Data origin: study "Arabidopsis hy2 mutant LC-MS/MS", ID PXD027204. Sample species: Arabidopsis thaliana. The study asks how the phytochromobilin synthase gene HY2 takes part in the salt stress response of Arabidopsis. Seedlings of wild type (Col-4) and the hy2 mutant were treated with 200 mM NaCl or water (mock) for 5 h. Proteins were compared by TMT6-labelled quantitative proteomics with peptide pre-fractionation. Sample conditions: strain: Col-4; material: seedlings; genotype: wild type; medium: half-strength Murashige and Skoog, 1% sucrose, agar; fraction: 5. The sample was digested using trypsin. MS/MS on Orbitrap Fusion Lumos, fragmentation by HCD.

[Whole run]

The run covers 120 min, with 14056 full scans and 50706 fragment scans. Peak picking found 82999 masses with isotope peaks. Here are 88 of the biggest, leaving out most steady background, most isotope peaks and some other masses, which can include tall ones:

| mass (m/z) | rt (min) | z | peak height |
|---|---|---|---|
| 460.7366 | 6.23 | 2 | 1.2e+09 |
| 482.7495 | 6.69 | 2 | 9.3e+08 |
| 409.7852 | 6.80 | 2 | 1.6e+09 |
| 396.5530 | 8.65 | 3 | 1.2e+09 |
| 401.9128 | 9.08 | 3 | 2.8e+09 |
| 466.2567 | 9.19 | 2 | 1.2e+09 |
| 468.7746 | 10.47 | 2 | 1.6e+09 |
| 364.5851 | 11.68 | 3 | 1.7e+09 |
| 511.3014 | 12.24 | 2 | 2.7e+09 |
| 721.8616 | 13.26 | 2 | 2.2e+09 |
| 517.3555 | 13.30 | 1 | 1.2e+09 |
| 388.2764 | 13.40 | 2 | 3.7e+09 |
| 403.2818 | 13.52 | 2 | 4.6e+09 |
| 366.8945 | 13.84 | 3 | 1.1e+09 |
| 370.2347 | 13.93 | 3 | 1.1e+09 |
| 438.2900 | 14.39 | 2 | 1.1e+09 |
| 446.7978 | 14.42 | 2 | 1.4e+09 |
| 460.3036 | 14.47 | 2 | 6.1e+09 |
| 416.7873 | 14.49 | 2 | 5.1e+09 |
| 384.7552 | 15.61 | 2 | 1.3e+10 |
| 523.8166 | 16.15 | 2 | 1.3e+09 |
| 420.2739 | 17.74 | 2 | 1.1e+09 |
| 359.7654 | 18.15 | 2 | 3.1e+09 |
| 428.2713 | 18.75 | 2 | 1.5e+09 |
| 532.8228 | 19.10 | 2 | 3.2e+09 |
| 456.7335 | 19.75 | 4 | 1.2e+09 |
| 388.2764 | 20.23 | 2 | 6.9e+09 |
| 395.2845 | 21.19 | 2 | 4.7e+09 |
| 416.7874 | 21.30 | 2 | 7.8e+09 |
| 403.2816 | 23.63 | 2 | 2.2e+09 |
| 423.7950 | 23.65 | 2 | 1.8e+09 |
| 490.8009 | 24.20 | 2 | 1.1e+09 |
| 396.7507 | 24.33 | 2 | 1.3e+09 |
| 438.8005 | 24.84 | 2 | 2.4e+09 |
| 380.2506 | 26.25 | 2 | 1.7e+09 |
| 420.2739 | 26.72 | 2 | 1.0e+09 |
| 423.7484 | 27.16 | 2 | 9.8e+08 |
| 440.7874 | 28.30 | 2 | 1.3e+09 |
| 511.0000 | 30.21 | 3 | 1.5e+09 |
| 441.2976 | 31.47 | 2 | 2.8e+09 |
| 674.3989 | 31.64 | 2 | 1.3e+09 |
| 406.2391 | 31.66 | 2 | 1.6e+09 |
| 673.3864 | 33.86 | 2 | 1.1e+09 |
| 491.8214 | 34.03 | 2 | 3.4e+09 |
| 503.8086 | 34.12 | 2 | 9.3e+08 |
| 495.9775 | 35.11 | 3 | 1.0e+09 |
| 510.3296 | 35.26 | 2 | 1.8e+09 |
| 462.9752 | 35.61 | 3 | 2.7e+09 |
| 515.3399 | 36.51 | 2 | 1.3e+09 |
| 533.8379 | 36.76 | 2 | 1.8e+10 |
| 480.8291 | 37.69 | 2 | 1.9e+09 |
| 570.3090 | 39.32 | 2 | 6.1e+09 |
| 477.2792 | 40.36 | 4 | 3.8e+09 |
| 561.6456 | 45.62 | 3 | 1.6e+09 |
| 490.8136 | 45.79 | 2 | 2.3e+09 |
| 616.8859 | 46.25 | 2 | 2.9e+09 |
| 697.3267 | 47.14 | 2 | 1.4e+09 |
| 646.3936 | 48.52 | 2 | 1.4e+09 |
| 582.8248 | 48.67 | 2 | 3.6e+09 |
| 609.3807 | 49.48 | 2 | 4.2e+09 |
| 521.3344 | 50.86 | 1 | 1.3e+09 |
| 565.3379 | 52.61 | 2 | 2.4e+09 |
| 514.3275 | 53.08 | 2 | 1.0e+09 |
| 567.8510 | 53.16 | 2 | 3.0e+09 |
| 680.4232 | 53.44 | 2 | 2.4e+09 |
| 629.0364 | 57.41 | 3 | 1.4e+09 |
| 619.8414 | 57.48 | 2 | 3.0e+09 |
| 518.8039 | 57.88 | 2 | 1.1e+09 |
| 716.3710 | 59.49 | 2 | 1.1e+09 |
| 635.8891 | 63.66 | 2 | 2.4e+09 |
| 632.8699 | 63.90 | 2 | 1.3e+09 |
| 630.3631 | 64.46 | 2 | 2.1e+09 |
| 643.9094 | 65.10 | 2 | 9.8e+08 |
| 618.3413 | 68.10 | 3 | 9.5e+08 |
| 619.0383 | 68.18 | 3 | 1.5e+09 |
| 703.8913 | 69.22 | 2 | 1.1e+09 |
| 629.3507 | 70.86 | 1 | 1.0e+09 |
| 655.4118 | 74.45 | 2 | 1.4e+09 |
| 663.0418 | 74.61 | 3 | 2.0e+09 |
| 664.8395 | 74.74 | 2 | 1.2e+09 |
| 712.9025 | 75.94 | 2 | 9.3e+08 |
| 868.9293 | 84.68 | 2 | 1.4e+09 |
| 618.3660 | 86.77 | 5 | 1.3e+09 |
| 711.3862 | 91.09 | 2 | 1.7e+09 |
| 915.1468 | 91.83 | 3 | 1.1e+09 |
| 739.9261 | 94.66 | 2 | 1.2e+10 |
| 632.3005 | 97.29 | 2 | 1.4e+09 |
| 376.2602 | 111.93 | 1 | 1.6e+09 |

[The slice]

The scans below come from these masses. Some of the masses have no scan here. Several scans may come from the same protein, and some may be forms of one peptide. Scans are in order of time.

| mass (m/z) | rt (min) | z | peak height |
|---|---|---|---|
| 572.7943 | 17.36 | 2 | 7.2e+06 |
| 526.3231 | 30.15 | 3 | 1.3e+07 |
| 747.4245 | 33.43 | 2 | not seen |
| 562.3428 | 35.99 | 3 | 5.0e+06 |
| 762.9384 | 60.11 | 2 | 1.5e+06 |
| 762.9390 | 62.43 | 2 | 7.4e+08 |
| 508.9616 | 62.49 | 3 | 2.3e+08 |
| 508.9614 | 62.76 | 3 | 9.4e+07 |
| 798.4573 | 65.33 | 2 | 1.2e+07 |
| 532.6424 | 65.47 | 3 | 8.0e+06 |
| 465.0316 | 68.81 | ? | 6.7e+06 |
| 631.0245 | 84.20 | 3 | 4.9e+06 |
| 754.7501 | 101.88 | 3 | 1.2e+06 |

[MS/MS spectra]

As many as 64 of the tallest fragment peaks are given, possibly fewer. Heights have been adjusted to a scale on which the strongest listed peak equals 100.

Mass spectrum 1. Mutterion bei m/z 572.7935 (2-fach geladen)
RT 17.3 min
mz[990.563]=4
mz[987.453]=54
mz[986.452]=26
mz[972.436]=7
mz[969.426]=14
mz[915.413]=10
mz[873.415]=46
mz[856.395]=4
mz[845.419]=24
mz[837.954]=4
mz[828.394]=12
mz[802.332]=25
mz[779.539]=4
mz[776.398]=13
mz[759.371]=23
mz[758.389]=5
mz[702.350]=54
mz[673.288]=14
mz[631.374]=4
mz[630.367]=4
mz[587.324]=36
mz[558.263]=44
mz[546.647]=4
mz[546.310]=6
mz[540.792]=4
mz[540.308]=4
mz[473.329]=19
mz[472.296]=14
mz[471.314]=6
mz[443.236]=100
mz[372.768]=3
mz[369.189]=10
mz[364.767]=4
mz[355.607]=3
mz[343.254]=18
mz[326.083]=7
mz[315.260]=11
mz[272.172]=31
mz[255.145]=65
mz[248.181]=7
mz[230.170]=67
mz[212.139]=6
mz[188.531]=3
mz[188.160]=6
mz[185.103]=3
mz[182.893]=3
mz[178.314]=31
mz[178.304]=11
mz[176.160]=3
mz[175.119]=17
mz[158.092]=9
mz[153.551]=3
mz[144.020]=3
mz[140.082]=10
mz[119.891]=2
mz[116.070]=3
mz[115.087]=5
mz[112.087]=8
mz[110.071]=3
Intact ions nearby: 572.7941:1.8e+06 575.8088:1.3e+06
Best match: [TMT6plex]-IEDDGNPR
ID confidence: almost certain
Not ruled out: nothing close
Explained peaks: y1 175.119 | y2 272.172 | y4 443.236 | y5 558.263 | y6 673.288 | y7 802.332 | b1 343.254 | b2 472.296 | b3 587.324 | b4 702.350 | b5 759.371 | b6 873.415 | y1-NH3 158.092 | y2-NH3 255.145 | y3-NH3 369.189 | b6-NH3 856.395 | a1 315.260 | a6 845.419 | Imm-R-NH3 112.087 | intact tag 230.170

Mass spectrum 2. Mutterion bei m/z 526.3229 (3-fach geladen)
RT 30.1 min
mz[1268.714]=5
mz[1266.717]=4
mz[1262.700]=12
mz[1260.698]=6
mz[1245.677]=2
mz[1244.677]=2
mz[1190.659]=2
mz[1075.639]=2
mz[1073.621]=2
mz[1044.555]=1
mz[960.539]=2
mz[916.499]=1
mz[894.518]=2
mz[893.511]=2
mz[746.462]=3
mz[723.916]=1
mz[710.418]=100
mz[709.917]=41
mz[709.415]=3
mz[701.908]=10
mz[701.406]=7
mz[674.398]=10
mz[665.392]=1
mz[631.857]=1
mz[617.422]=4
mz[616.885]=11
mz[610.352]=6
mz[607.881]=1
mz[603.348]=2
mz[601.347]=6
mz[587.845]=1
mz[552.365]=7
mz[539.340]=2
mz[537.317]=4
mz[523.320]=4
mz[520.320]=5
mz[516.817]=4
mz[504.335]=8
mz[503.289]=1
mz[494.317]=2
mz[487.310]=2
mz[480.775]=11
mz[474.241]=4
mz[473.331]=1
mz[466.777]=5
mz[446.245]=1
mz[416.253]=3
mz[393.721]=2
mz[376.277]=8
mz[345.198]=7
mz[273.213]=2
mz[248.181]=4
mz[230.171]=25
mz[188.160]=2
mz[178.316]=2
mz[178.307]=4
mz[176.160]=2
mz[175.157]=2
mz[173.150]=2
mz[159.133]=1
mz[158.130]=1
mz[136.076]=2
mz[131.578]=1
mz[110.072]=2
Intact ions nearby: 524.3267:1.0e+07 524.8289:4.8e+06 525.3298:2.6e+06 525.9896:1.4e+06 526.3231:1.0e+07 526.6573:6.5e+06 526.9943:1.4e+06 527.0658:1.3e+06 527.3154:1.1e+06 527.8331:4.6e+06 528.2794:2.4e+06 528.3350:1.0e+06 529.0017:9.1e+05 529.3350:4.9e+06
Best match: [TMT6plex]-DEK[TMT6plex]EIQK[TMT6plex]
ID confidence: almost certain
Not ruled out: nothing close
Explained peaks: y1 376.277 | y2 504.335 | y3 617.422 | y4 746.462 | y5 2+ 552.365 | y6 2+ 616.885 | b1 345.198 | b2 474.241 | b3 2+ 416.253 | b4 960.539 | b4 2+ 480.775 | b5 1073.621 | b5 2+ 537.317 | b6 2+ 601.347 | y2-NH3 487.310 | y6-H2O 2+ 607.881 | a2 446.245 | prec-H2O 3+ 520.320 | intact tag 230.171

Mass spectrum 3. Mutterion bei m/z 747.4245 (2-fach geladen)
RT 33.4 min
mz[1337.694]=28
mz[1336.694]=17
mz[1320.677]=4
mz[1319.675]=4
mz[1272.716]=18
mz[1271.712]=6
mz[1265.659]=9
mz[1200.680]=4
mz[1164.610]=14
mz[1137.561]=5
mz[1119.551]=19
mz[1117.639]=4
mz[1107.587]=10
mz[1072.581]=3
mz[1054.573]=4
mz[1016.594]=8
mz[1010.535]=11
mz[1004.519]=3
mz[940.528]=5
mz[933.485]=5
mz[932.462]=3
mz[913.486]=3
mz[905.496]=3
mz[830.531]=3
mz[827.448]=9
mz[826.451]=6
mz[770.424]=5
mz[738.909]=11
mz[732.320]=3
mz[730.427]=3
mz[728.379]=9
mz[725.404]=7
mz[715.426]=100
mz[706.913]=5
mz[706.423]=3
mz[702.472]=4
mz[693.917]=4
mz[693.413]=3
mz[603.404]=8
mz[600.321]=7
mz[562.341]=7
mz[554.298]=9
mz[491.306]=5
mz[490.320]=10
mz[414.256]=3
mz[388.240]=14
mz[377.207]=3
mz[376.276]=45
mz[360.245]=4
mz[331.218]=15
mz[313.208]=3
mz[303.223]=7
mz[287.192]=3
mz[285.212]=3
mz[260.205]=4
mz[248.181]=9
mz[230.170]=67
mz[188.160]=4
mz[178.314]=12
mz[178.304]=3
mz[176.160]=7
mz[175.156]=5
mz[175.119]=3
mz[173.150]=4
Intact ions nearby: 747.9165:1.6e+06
Best match: [TMT6plex]-M[Oxidation]TGEQVINK[TMT6plex]
ID confidence: almost certain
Not ruled out: nothing close
Explained peaks: y1 376.276 | y2 490.320 | y3 603.404 | y4 702.472 | y5 830.531 | y7 1016.594 | y8 1117.639 | b1 377.207 | b2-CH4SO 414.256 | b4-CH4SO 600.321 | b5-CH4SO 728.379 | b6-CH4SO 827.448 | b7-CH4SO 940.528 | b8-CH4SO 1054.573 | prec-CH4SO 2+ 715.426 | prec-NH3 2+ 738.909 | intact tag 230.170
Likely also present: [TMT6plex]-TGPPSTYADK[TMT6plex], 2+, precursor 747.92. Ions: b2 388.240 | y2 491.306 | y3 562.341 | y4 725.404 | b6 770.424 | y5 826.451 | y6 913.486 | b7 933.485 | y7 1010.535 | y8 1107.587 | b9 1119.551 | y9 1164.610

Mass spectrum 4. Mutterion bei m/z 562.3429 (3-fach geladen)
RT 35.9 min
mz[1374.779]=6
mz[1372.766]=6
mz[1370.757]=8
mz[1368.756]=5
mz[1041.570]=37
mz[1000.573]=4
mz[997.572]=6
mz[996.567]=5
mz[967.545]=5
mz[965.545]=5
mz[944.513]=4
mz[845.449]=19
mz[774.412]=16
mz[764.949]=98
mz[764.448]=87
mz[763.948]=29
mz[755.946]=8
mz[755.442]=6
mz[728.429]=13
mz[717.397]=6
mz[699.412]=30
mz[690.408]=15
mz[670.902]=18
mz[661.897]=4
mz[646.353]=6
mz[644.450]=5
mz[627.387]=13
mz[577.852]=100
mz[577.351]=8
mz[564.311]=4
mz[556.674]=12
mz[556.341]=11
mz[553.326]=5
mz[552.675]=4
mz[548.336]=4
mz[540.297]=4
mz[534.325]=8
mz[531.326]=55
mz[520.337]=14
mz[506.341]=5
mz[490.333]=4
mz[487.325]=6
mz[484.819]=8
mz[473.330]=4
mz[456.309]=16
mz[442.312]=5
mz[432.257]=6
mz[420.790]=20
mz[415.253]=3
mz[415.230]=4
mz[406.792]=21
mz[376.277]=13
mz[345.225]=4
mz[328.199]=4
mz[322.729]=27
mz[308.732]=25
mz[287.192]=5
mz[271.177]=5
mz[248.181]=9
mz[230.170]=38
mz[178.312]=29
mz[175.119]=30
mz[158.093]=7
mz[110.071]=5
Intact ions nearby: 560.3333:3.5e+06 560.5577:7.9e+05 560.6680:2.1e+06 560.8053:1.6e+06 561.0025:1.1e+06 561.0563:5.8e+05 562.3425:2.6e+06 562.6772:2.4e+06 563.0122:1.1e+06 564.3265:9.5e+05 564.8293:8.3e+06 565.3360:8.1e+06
Best match: [TMT6plex]-GK[TMT6plex]PVAGADVSGIR
ID confidence: almost certain
Not ruled out: nothing close
Explained peaks: y1 175.119 | y3 345.225 | y4 432.257 | y5 531.326 | y6 646.353 | y7 717.397 | y8 774.412 | y9 845.449 | y10 944.513 | y11 1041.570 | b1 287.192 | b2 644.450 | b2 2+ 322.729 | b4 2+ 420.790 | b5 2+ 456.309 | b6 2+ 484.819 | b7 2+ 520.337 | b8 2+ 577.852 | b9 2+ 627.387 | b10 2+ 670.902 | b11 2+ 699.412 | y1-NH3 158.093 | y2-NH3 271.177 | y3-NH3 328.199 | y4-NH3 415.230 | b10-H2O 2+ 661.897 | b11-H2O 2+ 690.408 | prec-H2O 3+ 556.341 | intact tag 230.170 | prec-H2O 3+ iso1 556.674

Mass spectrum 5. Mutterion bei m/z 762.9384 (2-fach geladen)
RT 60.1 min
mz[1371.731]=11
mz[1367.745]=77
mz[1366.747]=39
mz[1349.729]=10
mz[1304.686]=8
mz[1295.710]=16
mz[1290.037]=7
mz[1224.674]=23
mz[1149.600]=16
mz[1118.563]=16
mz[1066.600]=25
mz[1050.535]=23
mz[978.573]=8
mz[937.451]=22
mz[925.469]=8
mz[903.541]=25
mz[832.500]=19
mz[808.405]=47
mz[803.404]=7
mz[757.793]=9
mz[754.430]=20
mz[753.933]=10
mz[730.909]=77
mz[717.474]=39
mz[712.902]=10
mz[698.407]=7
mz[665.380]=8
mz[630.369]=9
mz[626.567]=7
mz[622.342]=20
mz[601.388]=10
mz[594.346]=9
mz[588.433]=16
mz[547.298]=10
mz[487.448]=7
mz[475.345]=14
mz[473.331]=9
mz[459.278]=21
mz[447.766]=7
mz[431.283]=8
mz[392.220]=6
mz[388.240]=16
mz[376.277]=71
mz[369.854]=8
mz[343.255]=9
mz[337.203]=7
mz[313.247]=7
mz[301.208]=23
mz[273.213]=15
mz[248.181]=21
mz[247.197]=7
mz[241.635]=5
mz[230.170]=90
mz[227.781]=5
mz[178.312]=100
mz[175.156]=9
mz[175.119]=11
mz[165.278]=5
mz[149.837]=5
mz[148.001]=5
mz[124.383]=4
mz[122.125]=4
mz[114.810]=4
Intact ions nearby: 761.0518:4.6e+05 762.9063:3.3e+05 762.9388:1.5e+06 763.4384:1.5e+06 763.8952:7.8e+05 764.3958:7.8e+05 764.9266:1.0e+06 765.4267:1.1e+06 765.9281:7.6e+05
Best match: [TMT6plex]-ASAYADELVK[TMT6plex]
ID confidence: almost certain
Not ruled out: nothing close
Explained peaks: y1 376.277 | y2 475.345 | y3 588.433 | y4 717.474 | y5 832.500 | y6 903.541 | y7 1066.600 | y9 1224.674 | b1 301.208 | b2 388.240 | b3 459.278 | b4 622.342 | b6 808.405 | b7 937.451 | b8 1050.535 | b9 1149.600 | a1 273.213 | a3 431.283 | a4 594.346 | prec-H2O 2+ 753.933 | prec-NH3 2+ 754.430 | intact tag 230.170

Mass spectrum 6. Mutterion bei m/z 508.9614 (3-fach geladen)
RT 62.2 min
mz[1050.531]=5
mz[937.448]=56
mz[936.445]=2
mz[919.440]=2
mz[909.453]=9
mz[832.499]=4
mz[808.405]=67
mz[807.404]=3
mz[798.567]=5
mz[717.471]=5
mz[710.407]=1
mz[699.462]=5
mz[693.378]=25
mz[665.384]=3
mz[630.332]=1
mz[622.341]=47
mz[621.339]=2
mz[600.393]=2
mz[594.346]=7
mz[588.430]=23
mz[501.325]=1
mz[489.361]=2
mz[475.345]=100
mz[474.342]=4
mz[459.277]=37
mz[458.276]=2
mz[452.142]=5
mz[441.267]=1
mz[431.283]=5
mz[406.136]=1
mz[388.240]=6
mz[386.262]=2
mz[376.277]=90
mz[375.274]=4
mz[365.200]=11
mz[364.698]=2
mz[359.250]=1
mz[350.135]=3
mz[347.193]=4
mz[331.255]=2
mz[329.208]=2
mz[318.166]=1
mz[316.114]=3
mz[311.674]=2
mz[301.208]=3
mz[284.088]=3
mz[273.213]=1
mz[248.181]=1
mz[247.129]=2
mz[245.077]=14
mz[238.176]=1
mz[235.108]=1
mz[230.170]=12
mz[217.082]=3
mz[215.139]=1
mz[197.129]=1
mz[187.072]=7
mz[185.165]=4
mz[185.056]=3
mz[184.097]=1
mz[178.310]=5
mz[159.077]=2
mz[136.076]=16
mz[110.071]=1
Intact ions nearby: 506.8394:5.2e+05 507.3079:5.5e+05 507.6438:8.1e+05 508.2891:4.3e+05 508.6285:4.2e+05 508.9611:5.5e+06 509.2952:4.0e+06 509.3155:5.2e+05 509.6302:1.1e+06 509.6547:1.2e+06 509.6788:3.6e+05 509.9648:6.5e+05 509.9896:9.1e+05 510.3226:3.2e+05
The same neutral mass as scan 5, in a different charge state, but 2 min later. Recurring here: that scan's b6, b7, b8, y1, y2, y3, y4 and y5.
Best match: [TMT6plex]-ASAYADELVK[TMT6plex]
ID confidence: almost certain
Not ruled out: nothing close
Explained peaks: y1 376.277 | y2 475.345 | y2 2+ 238.176 | y3 588.430 | y4 717.471 | y5 832.499 | b1 301.208 | b2 388.240 | b3 459.277 | b4 622.341 | b5 693.378 | b6 808.405 | b7 937.448 | b8 1050.531 | y1-NH3 359.250 | y4-H2O 699.462 | b3-H2O 441.267 | b7-H2O 919.440 | a1 273.213 | a3 431.283 | a4 594.346 | a5 665.384 | a7 909.453 | internal SA 159.077 | internal AD 187.072 | internal DE-CO 217.082 | internal AY 235.108 | internal DE 245.077 | internal ADE 316.114 | internal YAD 350.135 | Imm-Y 136.076 | intact tag 230.170

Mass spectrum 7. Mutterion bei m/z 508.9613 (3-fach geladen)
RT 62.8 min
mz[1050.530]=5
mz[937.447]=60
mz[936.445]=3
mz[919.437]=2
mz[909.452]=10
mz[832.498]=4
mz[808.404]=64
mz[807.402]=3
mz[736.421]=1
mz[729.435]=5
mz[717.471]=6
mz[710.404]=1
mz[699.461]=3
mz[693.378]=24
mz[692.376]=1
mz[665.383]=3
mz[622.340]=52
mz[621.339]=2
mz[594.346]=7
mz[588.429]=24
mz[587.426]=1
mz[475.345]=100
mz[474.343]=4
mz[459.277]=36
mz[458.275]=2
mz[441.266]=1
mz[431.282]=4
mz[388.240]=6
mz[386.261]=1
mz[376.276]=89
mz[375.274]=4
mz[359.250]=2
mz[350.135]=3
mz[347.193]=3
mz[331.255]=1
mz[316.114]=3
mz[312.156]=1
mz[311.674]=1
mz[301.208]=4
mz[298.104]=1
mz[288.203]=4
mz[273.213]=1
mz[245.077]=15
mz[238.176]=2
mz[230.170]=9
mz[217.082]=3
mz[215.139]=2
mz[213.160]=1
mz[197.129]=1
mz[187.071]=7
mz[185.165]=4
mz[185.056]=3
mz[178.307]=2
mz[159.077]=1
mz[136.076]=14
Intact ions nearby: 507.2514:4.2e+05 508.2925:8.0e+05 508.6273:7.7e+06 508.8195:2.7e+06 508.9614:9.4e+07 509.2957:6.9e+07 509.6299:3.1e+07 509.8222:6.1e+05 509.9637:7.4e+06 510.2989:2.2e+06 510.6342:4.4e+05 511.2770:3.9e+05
Same neutral mass as scan 5, in a different charge state, but 3 min later. Recurring here: that scan's b6, b7, b8, y1, y2, y3, y4 and y5.
Best match: [TMT6plex]-ASAYADELVK[TMT6plex]
ID confidence: almost certain
Not ruled out: nothing close
Explained peaks: y1 376.276 | y2 475.345 | y2 2+ 238.176 | y3 588.429 | y4 717.471 | y5 832.498 | b1 301.208 | b2 388.240 | b3 459.277 | b4 622.340 | b5 693.378 | b6 808.404 | b7 937.447 | b8 1050.530 | y1-NH3 359.250 | y4-H2O 699.461 | b3-H2O 441.266 | b7-H2O 919.437 | a1 273.213 | a3 431.282 | a4 594.346 | a5 665.383 | a7 909.452 | internal SA 159.077 | internal LV-CO 185.165 | internal AD 187.071 | internal LV 213.160 | internal DE-CO 217.082 | internal DE 245.077 | internal ADE-H2O 298.104 | internal ADE 316.114 | internal YAD 350.135 | Imm-Y 136.076 | intact tag 230.170

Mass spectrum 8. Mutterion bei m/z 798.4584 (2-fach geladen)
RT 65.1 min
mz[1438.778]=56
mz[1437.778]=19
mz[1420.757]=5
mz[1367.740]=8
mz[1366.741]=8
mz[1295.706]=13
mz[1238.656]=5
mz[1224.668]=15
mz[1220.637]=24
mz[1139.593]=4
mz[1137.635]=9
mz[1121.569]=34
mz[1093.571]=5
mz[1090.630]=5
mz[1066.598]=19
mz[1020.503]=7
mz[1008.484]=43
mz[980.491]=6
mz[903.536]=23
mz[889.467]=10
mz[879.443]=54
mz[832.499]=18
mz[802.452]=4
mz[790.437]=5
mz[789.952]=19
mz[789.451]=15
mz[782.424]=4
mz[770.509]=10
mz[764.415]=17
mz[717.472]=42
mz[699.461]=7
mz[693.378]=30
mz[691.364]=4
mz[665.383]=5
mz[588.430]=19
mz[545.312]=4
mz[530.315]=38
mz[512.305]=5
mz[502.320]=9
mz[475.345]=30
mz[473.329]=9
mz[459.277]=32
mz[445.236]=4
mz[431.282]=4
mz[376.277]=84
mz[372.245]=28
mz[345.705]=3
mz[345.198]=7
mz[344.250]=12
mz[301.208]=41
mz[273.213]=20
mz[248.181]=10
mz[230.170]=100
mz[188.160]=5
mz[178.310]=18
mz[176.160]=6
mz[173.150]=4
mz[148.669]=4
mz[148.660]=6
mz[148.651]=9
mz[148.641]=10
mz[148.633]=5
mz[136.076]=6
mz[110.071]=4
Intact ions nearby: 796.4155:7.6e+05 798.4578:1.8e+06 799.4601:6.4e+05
Relative to scan 6, the neutral mass is about 71.04 Da heavier. Recurring here: that scan's b1, y1, y2, y3, y4 and y5. Moved by the same mass: scan 6's b2 to 459.277 (b3 here), b3 to 530.315 (b4 here), b4 to 693.378 (b5 here), b5 to 764.415 (b6 here), b6 to 879.443 (b7 here).
Best match: [TMT6plex]-AASAYADELVK[TMT6plex]
ID confidence: almost certain
Not ruled out: nothing close
Explained peaks: y1 376.277 | y2 475.345 | y3 588.430 | y4 717.472 | y5 832.499 | y6 903.536 | y7 1066.598 | y8 1137.635 | y9 1224.668 | y10 1295.706 | b1 301.208 | b2 372.245 | b3 459.277 | b4 530.315 | b5 693.378 | b6 764.415 | b7 879.443 | b8 1008.484 | b9 1121.569 | b10 1220.637 | y4-H2O 699.461 | b4-H2O 512.305 | a1 273.213 | a2 344.250 | a3 431.282 | a4 502.320 | a5 665.383 | a8 980.491 | a9 1093.571 | prec-H2O 2+ 789.451 | Imm-Y 136.076 | intact tag 230.170 | prec-H2O 2+ iso1 789.952

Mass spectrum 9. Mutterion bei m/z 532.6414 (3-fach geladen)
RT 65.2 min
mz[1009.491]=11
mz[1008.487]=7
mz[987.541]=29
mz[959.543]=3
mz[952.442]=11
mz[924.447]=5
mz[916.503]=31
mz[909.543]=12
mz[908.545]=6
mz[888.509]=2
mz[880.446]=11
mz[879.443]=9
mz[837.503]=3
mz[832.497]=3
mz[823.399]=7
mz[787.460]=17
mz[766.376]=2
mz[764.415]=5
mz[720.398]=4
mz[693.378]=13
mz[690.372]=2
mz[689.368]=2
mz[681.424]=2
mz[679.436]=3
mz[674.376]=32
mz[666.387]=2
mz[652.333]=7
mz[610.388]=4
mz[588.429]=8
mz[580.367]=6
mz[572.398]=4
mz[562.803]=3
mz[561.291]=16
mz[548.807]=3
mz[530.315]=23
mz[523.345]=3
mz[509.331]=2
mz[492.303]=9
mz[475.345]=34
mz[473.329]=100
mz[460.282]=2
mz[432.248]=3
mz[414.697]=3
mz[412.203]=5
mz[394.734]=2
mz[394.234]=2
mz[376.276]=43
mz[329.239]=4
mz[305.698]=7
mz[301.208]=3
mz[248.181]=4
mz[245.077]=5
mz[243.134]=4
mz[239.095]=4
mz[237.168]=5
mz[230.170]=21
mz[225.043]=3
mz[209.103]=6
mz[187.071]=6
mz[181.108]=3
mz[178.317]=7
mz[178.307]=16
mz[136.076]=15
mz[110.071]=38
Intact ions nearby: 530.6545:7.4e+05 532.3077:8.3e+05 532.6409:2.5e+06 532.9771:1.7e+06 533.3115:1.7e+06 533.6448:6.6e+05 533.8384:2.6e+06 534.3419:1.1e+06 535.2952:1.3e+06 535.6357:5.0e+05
Same neutral mass as scan 8, at another charge and at about the same time. The peaks in common include that scan's b5, b6, b7, b8, y1, y2, y3 and y5.
Best match: [TMT6plex]-AASAYADELVK[TMT6plex]
ID confidence: almost certain
Not ruled out: nothing close
Explained peaks: y1 376.276 | y2 475.345 | y3 588.429 | y5 832.497 | b1 301.208 | b4 530.315 | b5 693.378 | b6 764.415 | b7 879.443 | b8 1008.487 | Imm-Y 136.076 | intact tag 230.170
Likely also present: [TMT6plex]-MAEILEAHPK[TMT6plex], 3+, precursor 532.98. Ions: b2 432.248 | y2 473.329 | b3 561.291 | y3 610.388 | b4 674.376 | y4 681.424 | b5 787.460 | b6 916.503 | b7 987.541

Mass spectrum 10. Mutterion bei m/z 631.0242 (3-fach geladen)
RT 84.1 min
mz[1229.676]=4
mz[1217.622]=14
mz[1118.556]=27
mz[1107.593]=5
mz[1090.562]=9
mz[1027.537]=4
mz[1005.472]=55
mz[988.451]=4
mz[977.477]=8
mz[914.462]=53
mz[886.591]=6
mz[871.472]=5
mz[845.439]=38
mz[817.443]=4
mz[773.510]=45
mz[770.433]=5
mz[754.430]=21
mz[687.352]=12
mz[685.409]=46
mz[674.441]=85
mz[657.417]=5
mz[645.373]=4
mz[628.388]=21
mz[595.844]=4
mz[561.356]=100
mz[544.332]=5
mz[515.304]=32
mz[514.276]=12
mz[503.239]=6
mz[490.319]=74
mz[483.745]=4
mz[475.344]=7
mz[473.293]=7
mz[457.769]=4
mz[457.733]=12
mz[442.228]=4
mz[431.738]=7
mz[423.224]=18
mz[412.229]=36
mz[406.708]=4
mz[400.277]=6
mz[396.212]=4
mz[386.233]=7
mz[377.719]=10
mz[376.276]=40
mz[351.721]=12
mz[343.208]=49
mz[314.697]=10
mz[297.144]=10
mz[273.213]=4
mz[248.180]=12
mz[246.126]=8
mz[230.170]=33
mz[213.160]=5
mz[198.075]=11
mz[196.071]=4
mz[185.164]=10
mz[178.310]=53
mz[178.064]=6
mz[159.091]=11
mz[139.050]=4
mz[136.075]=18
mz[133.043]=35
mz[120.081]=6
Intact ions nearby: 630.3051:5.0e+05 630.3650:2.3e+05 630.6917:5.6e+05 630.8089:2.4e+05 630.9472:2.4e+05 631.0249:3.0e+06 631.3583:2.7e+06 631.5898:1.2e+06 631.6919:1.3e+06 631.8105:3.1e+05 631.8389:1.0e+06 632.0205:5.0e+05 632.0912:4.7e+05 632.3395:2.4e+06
Best match: [TMT6plex]-AVDLGC[Carbamidomethyl]C[Carbamidomethyl]IVLANK[TMT6plex]
ID confidence: almost certain
Not ruled out: nothing close
Explained peaks: y1 376.276 | y2 490.319 | y3 561.356 | y4 674.441 | y5 773.510 | y6 886.591 | b2 400.277 | b3 515.304 | b4 628.388 | b5 685.409 | b6 845.439 | b7 1005.472 | b8 1118.556 | b9 1217.622 | y2-NH3 473.293 | y3-NH3 544.332 | y4-NH3 657.417 | a1 273.213 | a6 817.443 | a7 977.477 | a8 1090.562 | internal IV-CO 185.164 | internal IV 213.160 | Imm-C(cam) 133.043 | intact tag 230.170

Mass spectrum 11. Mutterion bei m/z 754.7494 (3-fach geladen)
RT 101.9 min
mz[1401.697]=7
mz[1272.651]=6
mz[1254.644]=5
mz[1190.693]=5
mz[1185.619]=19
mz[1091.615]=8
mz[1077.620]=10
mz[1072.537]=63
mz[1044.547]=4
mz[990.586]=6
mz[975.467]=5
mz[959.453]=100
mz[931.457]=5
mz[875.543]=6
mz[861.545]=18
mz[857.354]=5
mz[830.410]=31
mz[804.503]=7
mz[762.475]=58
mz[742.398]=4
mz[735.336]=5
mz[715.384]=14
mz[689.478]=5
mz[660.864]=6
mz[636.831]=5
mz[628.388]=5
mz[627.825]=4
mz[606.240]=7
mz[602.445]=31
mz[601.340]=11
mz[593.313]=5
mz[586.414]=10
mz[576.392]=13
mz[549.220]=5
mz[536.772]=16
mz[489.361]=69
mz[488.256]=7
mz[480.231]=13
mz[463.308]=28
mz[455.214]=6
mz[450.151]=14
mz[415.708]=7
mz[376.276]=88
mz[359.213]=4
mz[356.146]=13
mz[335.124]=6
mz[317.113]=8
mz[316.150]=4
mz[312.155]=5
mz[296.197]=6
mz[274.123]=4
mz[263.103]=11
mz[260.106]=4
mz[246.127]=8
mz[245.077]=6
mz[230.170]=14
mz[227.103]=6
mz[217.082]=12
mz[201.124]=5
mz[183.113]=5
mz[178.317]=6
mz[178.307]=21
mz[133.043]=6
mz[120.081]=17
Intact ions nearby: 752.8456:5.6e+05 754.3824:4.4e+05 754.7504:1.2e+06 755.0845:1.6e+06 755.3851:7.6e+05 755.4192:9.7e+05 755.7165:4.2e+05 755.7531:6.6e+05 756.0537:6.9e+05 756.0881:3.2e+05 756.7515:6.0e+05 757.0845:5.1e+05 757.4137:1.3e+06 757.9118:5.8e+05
Best match: [TMT6plex]-EELNDELLSEVC[Carbamidomethyl]LIK[TMT6plex]
ID confidence: almost certain
Not ruled out: nothing close
Explained peaks: y1 376.276 | y2 489.361 | y3 602.445 | y4 762.475 | y5 861.545 | y6 990.586 | y7 1077.620 | y8 1190.693 | b1 359.213 | b2 488.256 | b3 601.340 | b4 715.384 | b5 830.410 | b6 959.453 | b7 1072.537 | b8 1185.619 | b9 1272.651 | b10 1401.697 | b9-H2O 1254.644 | a6 931.457 | a7 1044.547 | internal LS-H2O 183.113 | internal LS 201.124 | internal SE 217.082 | internal DE 245.077 | internal C[Carbamidomethyl]L-CO 246.127 | internal VC[Carbamidomethyl] 260.106 | internal C[Carbamidomethyl]L 274.123 | internal SEV 316.150 | Imm-C(cam) 133.043 | intact tag 230.170

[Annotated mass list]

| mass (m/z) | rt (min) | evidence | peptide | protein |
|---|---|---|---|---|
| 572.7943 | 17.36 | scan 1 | [TMT6plex]-IEDDGNPR | HHL1 |
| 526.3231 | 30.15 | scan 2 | [TMT6plex]-DEK[TMT6plex]EIQK[TMT6plex] | HHL1 |
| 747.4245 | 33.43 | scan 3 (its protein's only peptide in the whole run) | [TMT6plex]-M[Oxidation]TGEQVINK[TMT6plex] | ABCG12 (rests on one peptide) |
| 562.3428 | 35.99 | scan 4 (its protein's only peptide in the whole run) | [TMT6plex]-GK[TMT6plex]PVAGADVSGIR | hypothetical protein (A0A7G2FIW1) (rests on one peptide) |
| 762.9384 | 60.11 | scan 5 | [TMT6plex]-ASAYADELVK[TMT6plex] | FBA1 |
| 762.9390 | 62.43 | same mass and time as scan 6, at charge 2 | [TMT6plex]-ASAYADELVK[TMT6plex] | FBA1 |
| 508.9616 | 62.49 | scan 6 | [TMT6plex]-ASAYADELVK[TMT6plex] | FBA1 |
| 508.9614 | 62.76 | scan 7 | [TMT6plex]-ASAYADELVK[TMT6plex] | FBA1 |
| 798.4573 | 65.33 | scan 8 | [TMT6plex]-AASAYADELVK[TMT6plex] | FBA1 |
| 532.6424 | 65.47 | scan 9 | [TMT6plex]-AASAYADELVK[TMT6plex] | FBA1 |
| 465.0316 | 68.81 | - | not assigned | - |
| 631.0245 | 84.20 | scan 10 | [TMT6plex]-AVDLGC[Carbamidomethyl]C[Carbamidomethyl]IVLANK[TMT6plex] | Homoserine dehydrogenase (F4K6Y9) |
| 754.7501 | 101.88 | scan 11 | [TMT6plex]-EELNDELLSEVC[Carbamidomethyl]LIK[TMT6plex] | Homoserine dehydrogenase (F4K6Y9) |

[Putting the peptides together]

- Scans 1 and 2: 2 peptides of Protein HHL1, chloroplastic (HHL1, Q8LDL0). These scans cover residues 75-82 and 138-144 of its 231 residues.
- Scans 5, 6, 7, 8 and 9: 2 peptides of Fructose-bisphosphate aldolase 1, chloroplastic (FBA1, Q9SJU4). These scans cover residues 48-58 of its 399 residues.
- Scans 10 and 11: 2 peptides of Homoserine dehydrogenase (At5g21060, F4K6Y9). These scans cover residues 56-70 and 130-142 of its 378 residues.